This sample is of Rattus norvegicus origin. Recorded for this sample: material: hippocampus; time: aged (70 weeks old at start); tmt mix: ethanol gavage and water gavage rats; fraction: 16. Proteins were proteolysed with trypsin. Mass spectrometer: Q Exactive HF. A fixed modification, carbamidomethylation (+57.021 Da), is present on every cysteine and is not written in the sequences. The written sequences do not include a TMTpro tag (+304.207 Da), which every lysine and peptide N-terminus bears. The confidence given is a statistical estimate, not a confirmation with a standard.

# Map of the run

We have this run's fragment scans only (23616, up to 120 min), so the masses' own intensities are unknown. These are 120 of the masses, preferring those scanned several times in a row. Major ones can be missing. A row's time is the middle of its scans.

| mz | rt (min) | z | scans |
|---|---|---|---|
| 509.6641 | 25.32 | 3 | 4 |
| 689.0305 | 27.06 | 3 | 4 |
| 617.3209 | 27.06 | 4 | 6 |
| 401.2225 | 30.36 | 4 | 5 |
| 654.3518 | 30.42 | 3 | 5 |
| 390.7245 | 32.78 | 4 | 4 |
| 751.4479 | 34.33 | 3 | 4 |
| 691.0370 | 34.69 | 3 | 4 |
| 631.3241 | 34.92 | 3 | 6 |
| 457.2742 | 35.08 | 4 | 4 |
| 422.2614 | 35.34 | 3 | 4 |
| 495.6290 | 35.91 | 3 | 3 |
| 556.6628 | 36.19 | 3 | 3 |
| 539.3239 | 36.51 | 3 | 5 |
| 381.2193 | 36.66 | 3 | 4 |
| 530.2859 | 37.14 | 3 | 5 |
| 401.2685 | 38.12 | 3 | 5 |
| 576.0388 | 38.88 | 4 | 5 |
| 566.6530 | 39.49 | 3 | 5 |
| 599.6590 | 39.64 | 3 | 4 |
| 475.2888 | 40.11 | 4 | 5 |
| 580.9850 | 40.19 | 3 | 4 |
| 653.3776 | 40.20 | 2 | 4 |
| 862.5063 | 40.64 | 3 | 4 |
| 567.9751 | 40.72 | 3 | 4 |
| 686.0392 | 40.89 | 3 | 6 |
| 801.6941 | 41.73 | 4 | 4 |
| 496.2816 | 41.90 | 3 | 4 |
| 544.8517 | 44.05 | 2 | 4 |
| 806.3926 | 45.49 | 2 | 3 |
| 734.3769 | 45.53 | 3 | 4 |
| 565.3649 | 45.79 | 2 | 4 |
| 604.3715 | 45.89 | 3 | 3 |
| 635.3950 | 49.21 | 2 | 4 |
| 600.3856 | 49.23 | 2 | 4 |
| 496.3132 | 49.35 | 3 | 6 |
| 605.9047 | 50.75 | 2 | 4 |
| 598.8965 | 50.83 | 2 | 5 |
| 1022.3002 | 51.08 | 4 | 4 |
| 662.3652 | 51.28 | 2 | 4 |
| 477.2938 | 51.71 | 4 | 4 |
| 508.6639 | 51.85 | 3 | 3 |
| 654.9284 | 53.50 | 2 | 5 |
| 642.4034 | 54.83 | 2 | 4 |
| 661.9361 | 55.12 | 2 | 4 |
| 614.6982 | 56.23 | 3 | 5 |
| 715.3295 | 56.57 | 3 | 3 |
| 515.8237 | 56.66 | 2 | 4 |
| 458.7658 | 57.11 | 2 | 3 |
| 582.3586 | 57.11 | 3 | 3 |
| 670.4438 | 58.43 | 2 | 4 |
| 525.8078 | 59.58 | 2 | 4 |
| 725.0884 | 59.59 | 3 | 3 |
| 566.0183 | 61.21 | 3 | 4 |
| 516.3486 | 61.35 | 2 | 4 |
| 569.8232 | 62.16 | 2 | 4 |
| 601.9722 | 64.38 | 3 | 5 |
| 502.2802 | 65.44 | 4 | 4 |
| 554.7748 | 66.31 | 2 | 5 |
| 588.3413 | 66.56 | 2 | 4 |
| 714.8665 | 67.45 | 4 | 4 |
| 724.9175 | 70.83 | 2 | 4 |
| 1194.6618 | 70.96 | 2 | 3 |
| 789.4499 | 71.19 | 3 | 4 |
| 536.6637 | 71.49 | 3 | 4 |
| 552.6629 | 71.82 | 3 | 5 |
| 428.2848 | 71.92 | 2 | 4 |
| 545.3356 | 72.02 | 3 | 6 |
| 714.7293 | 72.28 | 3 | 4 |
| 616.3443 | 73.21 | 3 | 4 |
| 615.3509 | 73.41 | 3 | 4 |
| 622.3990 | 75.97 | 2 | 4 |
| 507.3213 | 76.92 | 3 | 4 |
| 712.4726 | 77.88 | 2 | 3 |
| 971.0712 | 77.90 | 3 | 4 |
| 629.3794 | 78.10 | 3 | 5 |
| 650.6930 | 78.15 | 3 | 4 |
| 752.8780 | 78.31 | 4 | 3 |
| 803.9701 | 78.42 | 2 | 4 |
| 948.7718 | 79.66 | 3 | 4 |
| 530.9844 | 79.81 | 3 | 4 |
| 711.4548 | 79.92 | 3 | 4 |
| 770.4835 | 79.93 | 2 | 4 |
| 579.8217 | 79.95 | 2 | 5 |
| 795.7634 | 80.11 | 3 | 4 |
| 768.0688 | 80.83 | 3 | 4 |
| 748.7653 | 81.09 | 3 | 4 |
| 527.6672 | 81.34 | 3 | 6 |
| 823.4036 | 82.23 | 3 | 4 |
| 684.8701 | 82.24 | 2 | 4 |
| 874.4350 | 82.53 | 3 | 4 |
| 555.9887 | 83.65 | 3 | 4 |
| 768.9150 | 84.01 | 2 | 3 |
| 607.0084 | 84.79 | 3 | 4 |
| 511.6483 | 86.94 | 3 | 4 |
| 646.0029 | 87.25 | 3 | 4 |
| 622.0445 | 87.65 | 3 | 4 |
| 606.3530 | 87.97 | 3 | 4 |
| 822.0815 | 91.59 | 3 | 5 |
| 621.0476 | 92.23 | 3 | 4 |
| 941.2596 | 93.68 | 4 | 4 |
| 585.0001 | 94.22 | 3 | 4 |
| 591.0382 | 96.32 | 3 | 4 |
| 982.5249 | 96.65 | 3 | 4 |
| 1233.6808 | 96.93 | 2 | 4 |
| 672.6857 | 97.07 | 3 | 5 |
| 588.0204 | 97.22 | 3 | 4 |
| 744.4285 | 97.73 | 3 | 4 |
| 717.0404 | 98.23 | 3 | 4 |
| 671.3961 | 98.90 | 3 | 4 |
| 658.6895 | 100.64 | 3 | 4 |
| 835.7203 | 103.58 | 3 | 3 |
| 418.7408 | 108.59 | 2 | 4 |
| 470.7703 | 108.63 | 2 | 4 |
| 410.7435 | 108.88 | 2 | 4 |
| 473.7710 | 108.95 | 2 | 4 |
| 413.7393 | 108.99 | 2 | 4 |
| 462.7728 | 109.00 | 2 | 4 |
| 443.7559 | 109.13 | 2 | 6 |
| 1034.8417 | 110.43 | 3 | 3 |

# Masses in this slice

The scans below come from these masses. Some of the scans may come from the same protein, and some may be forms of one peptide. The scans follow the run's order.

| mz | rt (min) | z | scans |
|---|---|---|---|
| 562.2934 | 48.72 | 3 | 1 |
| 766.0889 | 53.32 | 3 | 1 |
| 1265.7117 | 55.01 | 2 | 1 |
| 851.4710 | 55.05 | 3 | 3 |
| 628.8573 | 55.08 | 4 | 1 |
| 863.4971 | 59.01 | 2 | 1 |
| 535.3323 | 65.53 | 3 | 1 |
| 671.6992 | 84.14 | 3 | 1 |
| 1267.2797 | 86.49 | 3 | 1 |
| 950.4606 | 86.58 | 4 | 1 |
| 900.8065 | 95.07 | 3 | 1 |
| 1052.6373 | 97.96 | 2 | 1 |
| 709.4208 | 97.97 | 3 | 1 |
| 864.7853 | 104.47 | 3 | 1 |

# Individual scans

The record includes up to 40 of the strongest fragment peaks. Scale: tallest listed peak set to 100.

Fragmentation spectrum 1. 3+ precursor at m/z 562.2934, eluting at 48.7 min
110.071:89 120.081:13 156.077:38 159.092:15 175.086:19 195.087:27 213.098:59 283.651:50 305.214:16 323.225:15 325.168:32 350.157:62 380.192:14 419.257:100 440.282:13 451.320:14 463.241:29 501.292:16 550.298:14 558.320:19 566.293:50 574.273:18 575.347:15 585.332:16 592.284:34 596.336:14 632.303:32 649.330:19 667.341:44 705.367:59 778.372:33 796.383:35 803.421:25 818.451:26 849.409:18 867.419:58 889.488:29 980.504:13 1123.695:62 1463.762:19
Putative peptide: NM[Oxidation]TEALLELHGH 0.99
Peak labels: 156.077 y1 | 213.098 y2 | 350.157 y3 | 463.241 y4 | 592.284 y5 | 705.367 y6 | 818.451 y7 | 889.488 y8 | 419.257 b1 | 566.293 b2 | 667.341 b3 | 796.383 b4 | 867.419 b5 | 980.504 b6 | 195.087 y2-H2O | 574.273 y5-H2O | 649.330 b3-H2O | 778.372 b4-H2O | 803.421 b5-CH4SO | 849.409 b5-H2O | 380.192 ELH internal | 110.071 Imm-H | 305.214 intact tag

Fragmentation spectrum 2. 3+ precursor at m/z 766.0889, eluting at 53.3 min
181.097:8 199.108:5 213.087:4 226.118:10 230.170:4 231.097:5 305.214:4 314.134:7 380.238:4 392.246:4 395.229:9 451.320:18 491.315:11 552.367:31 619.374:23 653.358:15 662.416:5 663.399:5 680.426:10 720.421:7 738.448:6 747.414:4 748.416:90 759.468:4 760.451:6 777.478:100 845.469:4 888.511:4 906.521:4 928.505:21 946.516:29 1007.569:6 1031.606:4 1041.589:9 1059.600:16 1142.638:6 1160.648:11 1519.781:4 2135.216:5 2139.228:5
Putative peptide: SVQEPTLTETEPQTK 0.99
Peak labels: 451.320 y1 | 552.367 y2 | 680.426 y3 | 777.478 y4 | 906.521 y5 | 1007.569 y6 | 392.246 b1 | 491.315 b2 | 619.374 b3 | 748.416 b4 | 845.469 b5 | 946.516 b6 | 1059.600 b7 | 1160.648 b8 | 1519.781 b11 | 662.416 y3-H2O | 663.399 y3-NH3 | 759.468 y4-H2O | 760.451 y4-NH3 | 380.238 y4-H2O++ | 888.511 y5-H2O | 928.505 b6-H2O | 1041.589 b7-H2O | 1142.638 b8-H2O | 720.421 a4 | 1031.606 a7 | 181.097 PT-H2O internal | 199.108 PT internal | 213.087 TE-H2O internal | 226.118 PQ internal | 231.097 TE internal | 305.214 intact tag

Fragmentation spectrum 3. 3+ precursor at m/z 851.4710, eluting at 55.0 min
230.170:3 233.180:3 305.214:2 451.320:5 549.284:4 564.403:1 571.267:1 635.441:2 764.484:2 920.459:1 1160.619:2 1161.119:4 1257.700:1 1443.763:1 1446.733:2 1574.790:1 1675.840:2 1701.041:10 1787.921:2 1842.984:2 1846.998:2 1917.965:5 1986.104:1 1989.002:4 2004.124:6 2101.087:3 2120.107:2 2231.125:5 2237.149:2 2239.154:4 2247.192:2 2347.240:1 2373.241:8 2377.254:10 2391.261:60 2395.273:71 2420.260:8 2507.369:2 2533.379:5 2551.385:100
Putative peptide: EDQKGEEQTIEALK with a sodium ion in place of a proton (+21.982 Da) (unlocalised) 0.40
Peak labels: 451.320 y1 | 564.403 y2 | 635.441 y3 | 764.484 y4 | 1257.700 y8 | 1443.763 y10 | 2004.124 y12 | 549.284 b2 | 1446.733 b7 | 1574.790 b8 | 1675.840 b9 | 1917.965 b11 | 1989.002 b12 | 1986.104 y12-H2O | 305.214 intact tag

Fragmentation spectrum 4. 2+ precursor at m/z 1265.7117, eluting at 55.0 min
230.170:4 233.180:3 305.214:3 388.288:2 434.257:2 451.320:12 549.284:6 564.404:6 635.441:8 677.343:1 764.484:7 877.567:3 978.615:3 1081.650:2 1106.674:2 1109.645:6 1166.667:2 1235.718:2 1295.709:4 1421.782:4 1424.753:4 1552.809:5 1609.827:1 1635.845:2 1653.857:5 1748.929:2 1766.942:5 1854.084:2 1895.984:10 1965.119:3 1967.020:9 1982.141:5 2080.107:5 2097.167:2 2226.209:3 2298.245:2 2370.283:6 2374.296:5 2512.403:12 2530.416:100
Putative peptide: EDQKGEEQTIEALK 0.99
Peak labels: 451.320 y1 | 564.404 y2 | 635.441 y3 | 764.484 y4 | 877.567 y5 | 978.615 y6 | 1106.674 y7 | 1235.718 y8 | 1421.782 y10 | 1854.084 y11 | 1982.141 y12 | 2097.167 y13 | 434.257 b1 | 549.284 b2 | 677.343 b3 | 1109.645 b4 | 1166.667 b5 | 1295.709 b6 | 1424.753 b7 | 1552.809 b8 | 1653.857 b9 | 1766.942 b10 | 1895.984 b11 | 1967.020 b12 | 2080.107 b13 | 1965.119 y12-NH3 | 1635.845 b9-H2O | 1748.929 b10-H2O | 1081.650 a4 | 2530.416 precursor | 305.214 intact tag

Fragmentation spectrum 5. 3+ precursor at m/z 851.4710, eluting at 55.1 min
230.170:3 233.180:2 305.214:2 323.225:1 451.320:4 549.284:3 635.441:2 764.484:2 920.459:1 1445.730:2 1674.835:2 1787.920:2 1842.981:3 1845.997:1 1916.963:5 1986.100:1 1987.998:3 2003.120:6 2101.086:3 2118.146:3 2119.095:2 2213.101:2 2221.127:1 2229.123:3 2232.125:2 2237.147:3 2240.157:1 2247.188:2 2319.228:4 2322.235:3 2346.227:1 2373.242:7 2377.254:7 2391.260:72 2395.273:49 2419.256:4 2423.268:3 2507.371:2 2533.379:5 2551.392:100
Putative peptide: EDQKGEEQTIEALK with a sodium ion in place of a proton (+21.982 Da); the site is not settled 0.40
Peak labels: 451.320 y1 | 635.441 y3 | 764.484 y4 | 549.284 b2 | 1986.100 y12-H2O | 305.214 intact tag

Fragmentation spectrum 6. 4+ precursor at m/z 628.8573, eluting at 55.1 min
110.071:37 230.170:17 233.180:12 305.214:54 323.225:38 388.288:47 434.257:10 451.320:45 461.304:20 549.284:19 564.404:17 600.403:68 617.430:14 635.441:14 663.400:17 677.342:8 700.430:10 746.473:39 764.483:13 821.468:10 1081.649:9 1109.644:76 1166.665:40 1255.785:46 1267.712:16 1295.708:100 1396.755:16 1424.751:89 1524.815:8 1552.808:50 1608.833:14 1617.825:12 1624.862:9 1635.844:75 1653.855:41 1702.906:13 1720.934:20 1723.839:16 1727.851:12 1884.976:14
Relative to scan 4, the neutral mass is about 18.01 Da lighter. Recurring here: scan 4's b5, b6, b7, b8, y1, y2, y3 and y4. Moved by the same mass: that scan's b9 to 1635.844.
Putative peptide: EDQKGEEQT[Dehydrated]IEALK 0.75 / EDQKGEEQTIE[Dehydrated]ALK 0.05
Same sequence; the site is what is uncertain.
Peak labels (top candidate): 451.320 y1 | 564.404 y2 | 635.441 y3 | 764.483 y4 | 434.257 b1 | 549.284 b2 | 677.342 b3 | 1109.644 b4 | 1166.665 b5 | 1295.708 b6 | 1424.751 b7 | 1552.808 b8 | 1635.844 b9 | 617.430 y3-H2O | 746.473 y4-H2O | 1617.825 b9-H2O | 1081.649 a4 | 1267.712 a6 | 1396.755 a7 | 1524.815 a8 | 305.214 intact tag

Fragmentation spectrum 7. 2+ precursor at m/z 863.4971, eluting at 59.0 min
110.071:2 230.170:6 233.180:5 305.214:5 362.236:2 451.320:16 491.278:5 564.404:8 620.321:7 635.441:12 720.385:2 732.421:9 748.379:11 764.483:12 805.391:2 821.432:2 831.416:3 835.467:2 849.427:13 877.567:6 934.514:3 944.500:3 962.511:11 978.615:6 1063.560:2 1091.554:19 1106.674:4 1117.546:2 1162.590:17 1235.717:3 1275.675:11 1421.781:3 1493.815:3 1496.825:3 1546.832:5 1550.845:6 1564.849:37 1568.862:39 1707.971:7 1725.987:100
Relative to scan 4, the neutral mass is about 804.43 Da lighter. Shared peaks include that scan's y1, y2, y3, y4, y5, y6, y7 and y8. Moved by the same mass: that scan's b5 to 362.236 (b1 here), b6 to 491.278 (b2 here), b7 to 620.321 (b3 here), b8 to 748.379 (b4 here), b9 to 849.427 (b5 here).
Putative peptide: GEEQTIEALK 0.99
Peak labels: 451.320 y1 | 564.404 y2 | 635.441 y3 | 764.483 y4 | 877.567 y5 | 978.615 y6 | 1106.674 y7 | 1235.717 y8 | 362.236 b1 | 491.278 b2 | 620.321 b3 | 748.379 b4 | 849.427 b5 | 962.511 b6 | 1091.554 b7 | 1162.590 b8 | 1275.675 b9 | 831.416 b5-H2O | 944.500 b6-H2O | 720.385 a4 | 821.432 a5 | 934.514 a6 | 1063.560 a7 | 1725.987 precursor | 305.214 intact tag

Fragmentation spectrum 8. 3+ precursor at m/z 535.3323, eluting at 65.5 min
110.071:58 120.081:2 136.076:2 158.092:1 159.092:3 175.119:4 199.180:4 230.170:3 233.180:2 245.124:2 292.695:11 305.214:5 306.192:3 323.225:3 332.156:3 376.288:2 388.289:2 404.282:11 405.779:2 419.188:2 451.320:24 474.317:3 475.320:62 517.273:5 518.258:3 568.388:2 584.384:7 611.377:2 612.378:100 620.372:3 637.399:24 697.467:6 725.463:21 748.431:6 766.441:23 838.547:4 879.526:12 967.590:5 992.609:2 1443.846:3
Putative peptide: VAHLIEWK 0.99
Peak labels: 451.320 y1 | 637.399 y2 | 766.441 y3 | 879.526 y4 | 992.609 y5 | 404.282 b1 | 475.320 b2 | 612.378 b3 | 725.463 b4 | 838.547 b5 | 967.590 b6 | 620.372 y2-NH3 | 748.431 y3-H2O | 376.288 a1 | 584.384 a3 | 697.467 a4 | 110.071 Imm-H | 159.092 Imm-W | 305.214 intact tag

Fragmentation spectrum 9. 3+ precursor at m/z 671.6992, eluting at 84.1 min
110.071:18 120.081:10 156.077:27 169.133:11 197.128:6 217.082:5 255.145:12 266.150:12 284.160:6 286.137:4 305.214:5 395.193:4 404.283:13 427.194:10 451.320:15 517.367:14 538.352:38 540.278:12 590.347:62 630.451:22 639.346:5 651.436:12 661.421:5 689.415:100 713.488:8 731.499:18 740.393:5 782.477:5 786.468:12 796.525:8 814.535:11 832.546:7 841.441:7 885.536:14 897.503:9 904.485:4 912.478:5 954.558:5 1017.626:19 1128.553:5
Putative peptide: VADVPVSEATTVLGDVH 0.99
Peak labels: 156.077 y1 | 255.145 y2 | 427.194 y4 | 540.278 y5 | 639.346 y6 | 740.393 y7 | 841.441 y8 | 912.478 y9 | 1128.553 y11 | 404.283 b1 | 590.347 b3 | 689.415 b4 | 786.468 b5 | 885.536 b6 | 954.558 b7-H2O | 661.421 a4 | 169.133 VP-CO internal | 197.128 VP internal | 217.082 SE internal | 266.150 PVS-H2O internal | 284.160 PVS internal | 110.071 Imm-H | 305.214 intact tag

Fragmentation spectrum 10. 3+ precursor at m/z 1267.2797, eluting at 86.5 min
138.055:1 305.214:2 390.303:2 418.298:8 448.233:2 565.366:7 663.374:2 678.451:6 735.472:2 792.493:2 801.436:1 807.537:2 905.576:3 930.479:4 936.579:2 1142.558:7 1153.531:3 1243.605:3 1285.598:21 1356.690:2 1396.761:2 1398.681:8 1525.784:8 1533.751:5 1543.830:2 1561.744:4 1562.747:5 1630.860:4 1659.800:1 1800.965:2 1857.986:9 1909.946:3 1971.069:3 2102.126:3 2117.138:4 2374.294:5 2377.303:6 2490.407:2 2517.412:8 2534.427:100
Putative peptide: RSDSYQEDIYPMTPGTEPALTPDEWLGGVNR with an M+1 precursor 0.90
Peak labels: 801.436 y7 | 930.479 y8 | 1142.558 y10 | 1243.605 y11 | 1356.690 y12 | 663.374 b3 | 1285.598 b8 | 1398.681 b9 | 1561.744 b10 | 448.233 b5-H2O++ | 1533.751 a10 | 305.214 intact tag | 1562.747 b10 iso1

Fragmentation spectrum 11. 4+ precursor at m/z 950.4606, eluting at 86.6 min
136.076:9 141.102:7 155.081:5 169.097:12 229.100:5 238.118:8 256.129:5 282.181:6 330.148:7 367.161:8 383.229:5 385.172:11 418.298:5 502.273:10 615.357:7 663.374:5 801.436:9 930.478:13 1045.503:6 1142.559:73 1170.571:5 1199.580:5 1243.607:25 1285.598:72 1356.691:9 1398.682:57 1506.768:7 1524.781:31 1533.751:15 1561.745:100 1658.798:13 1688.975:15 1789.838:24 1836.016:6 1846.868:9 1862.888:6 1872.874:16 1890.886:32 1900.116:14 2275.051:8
Putative peptide: RSDSYQEDIYPMTPGTEPALTPDEWLGGVNR 0.99
Peak labels: 502.273 y5 | 615.357 y6 | 801.436 y7 | 930.478 y8 | 1045.503 y9 | 1142.559 y10 | 1243.607 y11 | 1356.691 y12 | 1524.781 y14 | 663.374 b3 | 1170.571 b7 | 1285.598 b8 | 1398.682 b9 | 1561.745 b10 | 1658.798 b11 | 1789.838 b12 | 1890.886 b13 | 2275.051 b17 | 1506.768 y14-H2O | 1872.874 b13-H2O | 1533.751 a10 | 1862.888 a13 | 141.102 PA-CO internal | 155.081 PG internal | 169.097 PA internal | 229.100 PM internal | 238.118 TPG-H2O internal | 256.129 TPG internal | 282.181 PAL internal | 330.148 PMT internal | 383.229 PALT internal | 385.172 PGTE internal | 136.076 Imm-Y

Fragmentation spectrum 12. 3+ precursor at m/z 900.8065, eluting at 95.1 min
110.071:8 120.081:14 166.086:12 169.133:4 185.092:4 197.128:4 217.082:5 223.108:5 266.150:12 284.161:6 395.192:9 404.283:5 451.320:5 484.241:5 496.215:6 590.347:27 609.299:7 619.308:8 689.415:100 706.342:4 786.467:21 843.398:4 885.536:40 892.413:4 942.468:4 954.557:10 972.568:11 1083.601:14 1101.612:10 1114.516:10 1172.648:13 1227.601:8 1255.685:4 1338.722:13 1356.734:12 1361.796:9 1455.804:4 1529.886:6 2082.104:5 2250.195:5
Compared with scan 9, this peptide measures about 687.32 Da heavier. Shared peaks include scan 9's b1, b3, b4, b5 and b6. Moved by the same mass: scan 9's y1 to 843.398 (y8 here), y2 to 942.468 (y9 here), y4 to 1114.516 (y11 here), y5 to 1227.601 (y12 here).
Putative peptide: VADVPVSEATTVLGDVHSPAVEGF 0.99
Peak labels: 166.086 y1 | 223.108 y2 | 619.308 y6 | 706.342 y7 | 843.398 y8 | 942.468 y9 | 1114.516 y11 | 1227.601 y12 | 404.283 b1 | 590.347 b3 | 689.415 b4 | 786.467 b5 | 885.536 b6 | 972.568 b7 | 1101.612 b8 | 1172.648 b9 | 2082.104 b18 | 2250.195 b20 | 954.557 b7-H2O | 1083.601 b8-H2O | 1255.685 b10-H2O | 1356.734 b11-H2O | 1455.804 b12-H2O | 169.133 VP-CO internal | 185.092 SP internal | 197.128 VP internal | 217.082 SE internal | 266.150 PVS-H2O internal | 284.161 PVS internal | 484.241 PVSEA internal | 110.071 Imm-H | 120.081 Imm-F

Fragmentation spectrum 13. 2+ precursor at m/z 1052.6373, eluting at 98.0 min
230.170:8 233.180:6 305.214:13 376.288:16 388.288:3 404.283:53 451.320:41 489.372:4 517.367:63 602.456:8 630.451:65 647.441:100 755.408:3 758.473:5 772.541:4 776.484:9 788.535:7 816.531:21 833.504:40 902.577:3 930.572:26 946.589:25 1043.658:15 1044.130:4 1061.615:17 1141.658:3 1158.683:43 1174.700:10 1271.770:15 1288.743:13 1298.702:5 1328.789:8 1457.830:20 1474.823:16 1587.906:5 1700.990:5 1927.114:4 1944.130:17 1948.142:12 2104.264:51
Putative peptide: VLIWNLDIGEPVK 0.99
Peak labels: 451.320 y1 | 647.441 y3 | 776.484 y4 | 833.504 y5 | 946.589 y6 | 1061.615 y7 | 1174.700 y8 | 1288.743 y9 | 1474.823 y10 | 1587.906 y11 | 1700.990 y12 | 404.283 b1 | 517.367 b2 | 630.451 b3 | 816.531 b4 | 930.572 b5 | 1043.658 b6 | 1158.683 b7 | 1271.770 b8 | 1328.789 b9 | 1457.830 b10 | 758.473 y4-H2O | 1141.658 b7-NH3 | 376.288 a1 | 489.372 a2 | 602.456 a3 | 788.535 a4 | 902.577 a5 | 1044.130 precursor-NH3++ | 2104.264 precursor | 305.214 intact tag

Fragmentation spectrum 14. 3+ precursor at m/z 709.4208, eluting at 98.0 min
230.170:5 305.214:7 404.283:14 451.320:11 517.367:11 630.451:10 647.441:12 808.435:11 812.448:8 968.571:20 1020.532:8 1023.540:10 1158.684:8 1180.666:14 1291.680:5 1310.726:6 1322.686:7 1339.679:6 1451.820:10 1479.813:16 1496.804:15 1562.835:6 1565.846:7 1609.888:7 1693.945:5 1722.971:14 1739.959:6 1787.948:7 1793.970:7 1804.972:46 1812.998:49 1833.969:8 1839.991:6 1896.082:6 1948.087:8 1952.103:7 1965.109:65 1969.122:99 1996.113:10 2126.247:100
Relative to scan 13, the neutral mass is about 21.98 Da heavier. Recurring here: scan 13's b1, b2, b3, y1 and y3. Moved by the same mass: that scan's b7 to 1180.666, b10 to 1479.813, y9 to 1310.726, y10 to 1496.804, y11 to 1609.888.
Putative peptide: VLIWNLDIGEPVK with a sodium ion in place of a proton (+21.982 Da); the site is not settled 0.90
Peak labels: 451.320 y1 | 647.441 y3 | 1310.726 y9 | 1496.804 y10 | 1609.888 y11 | 1722.971 y12 | 404.283 b1 | 517.367 b2 | 630.451 b3 | 1180.666 b7 | 1479.813 b10 | 1451.820 a10 | 2126.247 precursor | 305.214 intact tag

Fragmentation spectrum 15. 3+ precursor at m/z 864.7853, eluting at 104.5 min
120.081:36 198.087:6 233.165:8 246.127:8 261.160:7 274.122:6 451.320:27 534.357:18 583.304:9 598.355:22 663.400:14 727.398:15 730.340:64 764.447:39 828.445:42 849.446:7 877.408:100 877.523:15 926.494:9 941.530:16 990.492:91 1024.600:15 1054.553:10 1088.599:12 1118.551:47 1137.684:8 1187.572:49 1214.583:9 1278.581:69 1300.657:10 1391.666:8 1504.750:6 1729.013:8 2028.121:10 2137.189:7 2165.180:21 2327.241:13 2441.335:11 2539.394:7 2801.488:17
Putative peptide: DYM[Oxidation]FLQCILFITEM[Oxidation]K 0.99
Peak labels: 451.320 y1 | 598.355 y2 | 727.398 y3 | 828.445 y4 | 941.530 y5 | 1088.599 y6 | 583.304 b2 | 730.340 b3 | 877.408 b4 | 990.492 b5 | 1118.551 b6 | 1278.581 b7 | 1391.666 b8 | 1504.750 b9 | 534.357 y2-CH4SO | 663.400 y3-CH4SO | 764.447 y4-CH4SO | 1024.600 y6-CH4SO | 1137.684 y7-CH4SO | 926.494 b5-CH4SO | 1054.553 b6-CH4SO | 1214.583 b7-CH4SO | 233.165 FL-CO internal | 246.127 CI-CO internal | 261.160 FL internal | 274.122 CI internal | 120.081 Imm-F

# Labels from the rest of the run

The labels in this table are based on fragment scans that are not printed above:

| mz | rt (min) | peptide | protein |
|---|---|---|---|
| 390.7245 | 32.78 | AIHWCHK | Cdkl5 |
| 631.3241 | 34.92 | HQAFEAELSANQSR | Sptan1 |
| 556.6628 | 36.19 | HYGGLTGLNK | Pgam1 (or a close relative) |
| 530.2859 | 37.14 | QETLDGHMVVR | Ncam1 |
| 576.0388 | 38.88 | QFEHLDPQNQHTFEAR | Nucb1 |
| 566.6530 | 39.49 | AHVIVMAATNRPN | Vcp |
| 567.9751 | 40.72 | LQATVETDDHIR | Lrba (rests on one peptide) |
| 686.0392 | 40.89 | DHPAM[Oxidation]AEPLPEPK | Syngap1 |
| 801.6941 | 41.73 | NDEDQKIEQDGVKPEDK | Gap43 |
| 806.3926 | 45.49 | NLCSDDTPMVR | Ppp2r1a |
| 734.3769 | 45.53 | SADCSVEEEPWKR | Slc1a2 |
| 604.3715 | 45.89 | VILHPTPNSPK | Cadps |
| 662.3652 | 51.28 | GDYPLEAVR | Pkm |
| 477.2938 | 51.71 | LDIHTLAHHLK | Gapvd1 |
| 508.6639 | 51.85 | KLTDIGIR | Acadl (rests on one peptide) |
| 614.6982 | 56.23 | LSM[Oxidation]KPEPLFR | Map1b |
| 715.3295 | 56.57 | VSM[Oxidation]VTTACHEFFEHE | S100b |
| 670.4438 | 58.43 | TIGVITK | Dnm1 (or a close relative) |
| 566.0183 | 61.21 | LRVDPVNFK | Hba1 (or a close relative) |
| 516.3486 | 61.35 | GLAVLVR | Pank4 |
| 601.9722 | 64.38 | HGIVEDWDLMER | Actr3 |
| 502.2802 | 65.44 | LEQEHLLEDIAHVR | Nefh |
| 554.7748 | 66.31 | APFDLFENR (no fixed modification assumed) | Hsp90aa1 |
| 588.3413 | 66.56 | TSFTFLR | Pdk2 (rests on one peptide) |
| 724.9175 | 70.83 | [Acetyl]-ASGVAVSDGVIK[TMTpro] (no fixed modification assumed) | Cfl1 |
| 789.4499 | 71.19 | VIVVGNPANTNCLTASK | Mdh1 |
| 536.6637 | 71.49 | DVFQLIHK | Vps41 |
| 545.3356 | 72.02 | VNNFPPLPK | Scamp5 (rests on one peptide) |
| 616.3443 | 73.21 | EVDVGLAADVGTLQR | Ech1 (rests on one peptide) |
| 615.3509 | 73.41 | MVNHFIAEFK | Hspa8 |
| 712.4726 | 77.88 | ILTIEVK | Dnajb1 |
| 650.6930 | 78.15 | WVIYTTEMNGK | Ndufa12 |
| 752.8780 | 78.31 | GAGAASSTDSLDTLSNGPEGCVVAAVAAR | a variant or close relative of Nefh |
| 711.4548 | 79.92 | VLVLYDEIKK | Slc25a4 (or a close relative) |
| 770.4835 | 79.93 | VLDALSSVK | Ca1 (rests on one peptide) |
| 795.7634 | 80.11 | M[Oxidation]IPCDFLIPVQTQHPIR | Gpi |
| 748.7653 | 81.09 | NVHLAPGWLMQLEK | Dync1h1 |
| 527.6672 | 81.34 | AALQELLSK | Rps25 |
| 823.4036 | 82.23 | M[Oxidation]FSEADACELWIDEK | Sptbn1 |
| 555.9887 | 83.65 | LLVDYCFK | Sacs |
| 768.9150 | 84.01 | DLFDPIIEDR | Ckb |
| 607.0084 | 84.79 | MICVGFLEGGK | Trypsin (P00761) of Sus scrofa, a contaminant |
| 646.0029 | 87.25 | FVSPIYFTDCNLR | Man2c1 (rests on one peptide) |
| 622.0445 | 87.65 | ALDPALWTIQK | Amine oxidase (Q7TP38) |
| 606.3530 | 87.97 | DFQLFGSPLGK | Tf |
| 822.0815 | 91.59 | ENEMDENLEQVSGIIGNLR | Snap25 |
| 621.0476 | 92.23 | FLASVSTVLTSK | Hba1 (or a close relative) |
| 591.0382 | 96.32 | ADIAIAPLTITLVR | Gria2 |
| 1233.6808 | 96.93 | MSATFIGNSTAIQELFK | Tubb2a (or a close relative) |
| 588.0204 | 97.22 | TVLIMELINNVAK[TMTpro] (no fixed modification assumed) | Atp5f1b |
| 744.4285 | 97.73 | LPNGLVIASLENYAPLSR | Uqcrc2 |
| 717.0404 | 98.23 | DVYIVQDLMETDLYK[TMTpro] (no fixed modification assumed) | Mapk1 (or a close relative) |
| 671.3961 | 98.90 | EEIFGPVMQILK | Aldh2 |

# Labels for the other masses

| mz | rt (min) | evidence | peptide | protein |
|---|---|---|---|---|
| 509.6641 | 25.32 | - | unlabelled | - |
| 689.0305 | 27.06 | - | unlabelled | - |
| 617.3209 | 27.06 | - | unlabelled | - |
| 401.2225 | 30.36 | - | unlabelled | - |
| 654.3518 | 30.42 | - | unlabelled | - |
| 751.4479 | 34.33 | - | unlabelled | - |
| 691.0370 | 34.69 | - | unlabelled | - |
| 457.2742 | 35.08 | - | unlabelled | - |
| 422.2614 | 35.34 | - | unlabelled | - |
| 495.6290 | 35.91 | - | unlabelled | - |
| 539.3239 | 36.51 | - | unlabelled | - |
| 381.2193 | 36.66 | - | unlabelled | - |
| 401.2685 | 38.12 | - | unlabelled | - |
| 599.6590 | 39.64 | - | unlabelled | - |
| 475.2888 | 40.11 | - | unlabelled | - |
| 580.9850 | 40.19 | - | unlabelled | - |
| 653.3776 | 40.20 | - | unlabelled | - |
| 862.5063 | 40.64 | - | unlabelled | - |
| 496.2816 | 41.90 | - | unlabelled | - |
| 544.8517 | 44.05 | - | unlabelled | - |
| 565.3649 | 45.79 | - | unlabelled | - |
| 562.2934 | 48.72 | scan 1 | NM[Oxidation]TEALLELHGH | Coro2b |
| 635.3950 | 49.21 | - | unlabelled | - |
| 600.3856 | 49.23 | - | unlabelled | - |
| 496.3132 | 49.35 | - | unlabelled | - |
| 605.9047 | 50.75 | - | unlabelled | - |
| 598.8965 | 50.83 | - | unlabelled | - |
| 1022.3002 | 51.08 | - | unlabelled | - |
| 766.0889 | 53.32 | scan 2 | SVQEPTLTETEPQTK | Map2 |
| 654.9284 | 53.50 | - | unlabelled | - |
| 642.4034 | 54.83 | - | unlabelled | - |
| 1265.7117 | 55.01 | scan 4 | EDQKGEEQTIEALK | Map2 (or a close relative) |
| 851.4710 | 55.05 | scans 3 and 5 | EDQKGEEQTIEALK with a sodium ion in place of a proton (+21.982 Da); the site is not settled (only a guess) | Map2 (or a close relative), if the peptide is right |
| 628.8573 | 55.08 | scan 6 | EDQKGEEQT[Dehydrated]IEALK (site uncertain) | Map2 (or a close relative) |
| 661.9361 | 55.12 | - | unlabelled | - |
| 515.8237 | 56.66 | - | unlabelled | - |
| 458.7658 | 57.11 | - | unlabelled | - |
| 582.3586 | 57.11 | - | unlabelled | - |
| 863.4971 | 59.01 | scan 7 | GEEQTIEALK | Map2 (or a close relative) |
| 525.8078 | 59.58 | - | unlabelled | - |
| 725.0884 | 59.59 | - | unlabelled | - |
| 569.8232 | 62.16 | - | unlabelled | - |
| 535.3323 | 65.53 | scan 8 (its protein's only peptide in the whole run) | VAHLIEWK | Fam131a (rests on one peptide) |
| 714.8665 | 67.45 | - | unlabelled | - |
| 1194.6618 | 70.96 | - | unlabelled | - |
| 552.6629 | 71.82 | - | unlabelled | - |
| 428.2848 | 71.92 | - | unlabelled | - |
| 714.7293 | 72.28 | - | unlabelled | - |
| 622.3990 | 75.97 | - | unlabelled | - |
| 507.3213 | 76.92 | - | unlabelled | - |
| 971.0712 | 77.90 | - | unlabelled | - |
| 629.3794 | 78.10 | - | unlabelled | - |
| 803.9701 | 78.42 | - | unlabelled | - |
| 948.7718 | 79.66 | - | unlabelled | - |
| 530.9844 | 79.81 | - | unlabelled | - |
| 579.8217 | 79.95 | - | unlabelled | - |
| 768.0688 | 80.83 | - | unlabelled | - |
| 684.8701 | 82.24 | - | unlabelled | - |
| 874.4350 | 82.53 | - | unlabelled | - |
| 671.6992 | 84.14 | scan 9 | VADVPVSEATTVLGDVH | Map2 |
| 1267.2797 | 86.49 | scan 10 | RSDSYQEDIYPMTPGTEPALTPDEWLGGVNR with an M+1 precursor | Coro2b |
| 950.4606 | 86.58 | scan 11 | RSDSYQEDIYPMTPGTEPALTPDEWLGGVNR | Coro2b |
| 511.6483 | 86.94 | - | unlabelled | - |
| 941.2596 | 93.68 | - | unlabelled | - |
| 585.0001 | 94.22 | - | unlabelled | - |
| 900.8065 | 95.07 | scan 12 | VADVPVSEATTVLGDVHSPAVEGF | Map2 |
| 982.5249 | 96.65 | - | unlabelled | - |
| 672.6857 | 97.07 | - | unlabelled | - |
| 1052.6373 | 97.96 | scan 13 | VLIWNLDIGEPVK | Coro2b |
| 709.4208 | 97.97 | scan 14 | VLIWNLDIGEPVK and a sodium ion in place of a proton (+21.982 Da), position not fixed by the fragments | Coro2b |
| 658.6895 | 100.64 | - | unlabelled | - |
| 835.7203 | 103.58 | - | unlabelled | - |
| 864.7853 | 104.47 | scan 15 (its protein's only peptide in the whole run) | DYM[Oxidation]FLQCILFITEM[Oxidation]K | Ptpa (rests on one peptide) |
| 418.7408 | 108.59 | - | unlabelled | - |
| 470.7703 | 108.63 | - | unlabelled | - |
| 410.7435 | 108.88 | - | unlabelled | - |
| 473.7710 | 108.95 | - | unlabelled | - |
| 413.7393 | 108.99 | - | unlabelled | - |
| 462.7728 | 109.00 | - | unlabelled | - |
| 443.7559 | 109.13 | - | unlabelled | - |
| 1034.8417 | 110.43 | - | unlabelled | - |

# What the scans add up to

- Scans 1, 10, 11, 13 and 14: 3 peptides of Coronin (Coro2b, F1LMV9). These scans cover residues 125-136, 162-174 and 360-390 of its 480 residues.
- Scans 2, 4, 6, 7, 9 and 12: 5 peptides of Microtubule-associated protein 2 (Map2, P15146). These scans cover residues 380-403, 427-441 and 482-495 of its 1861 residues. 2 of the peptides could also come from a close relative. Scans 3 and 5 may belong here too.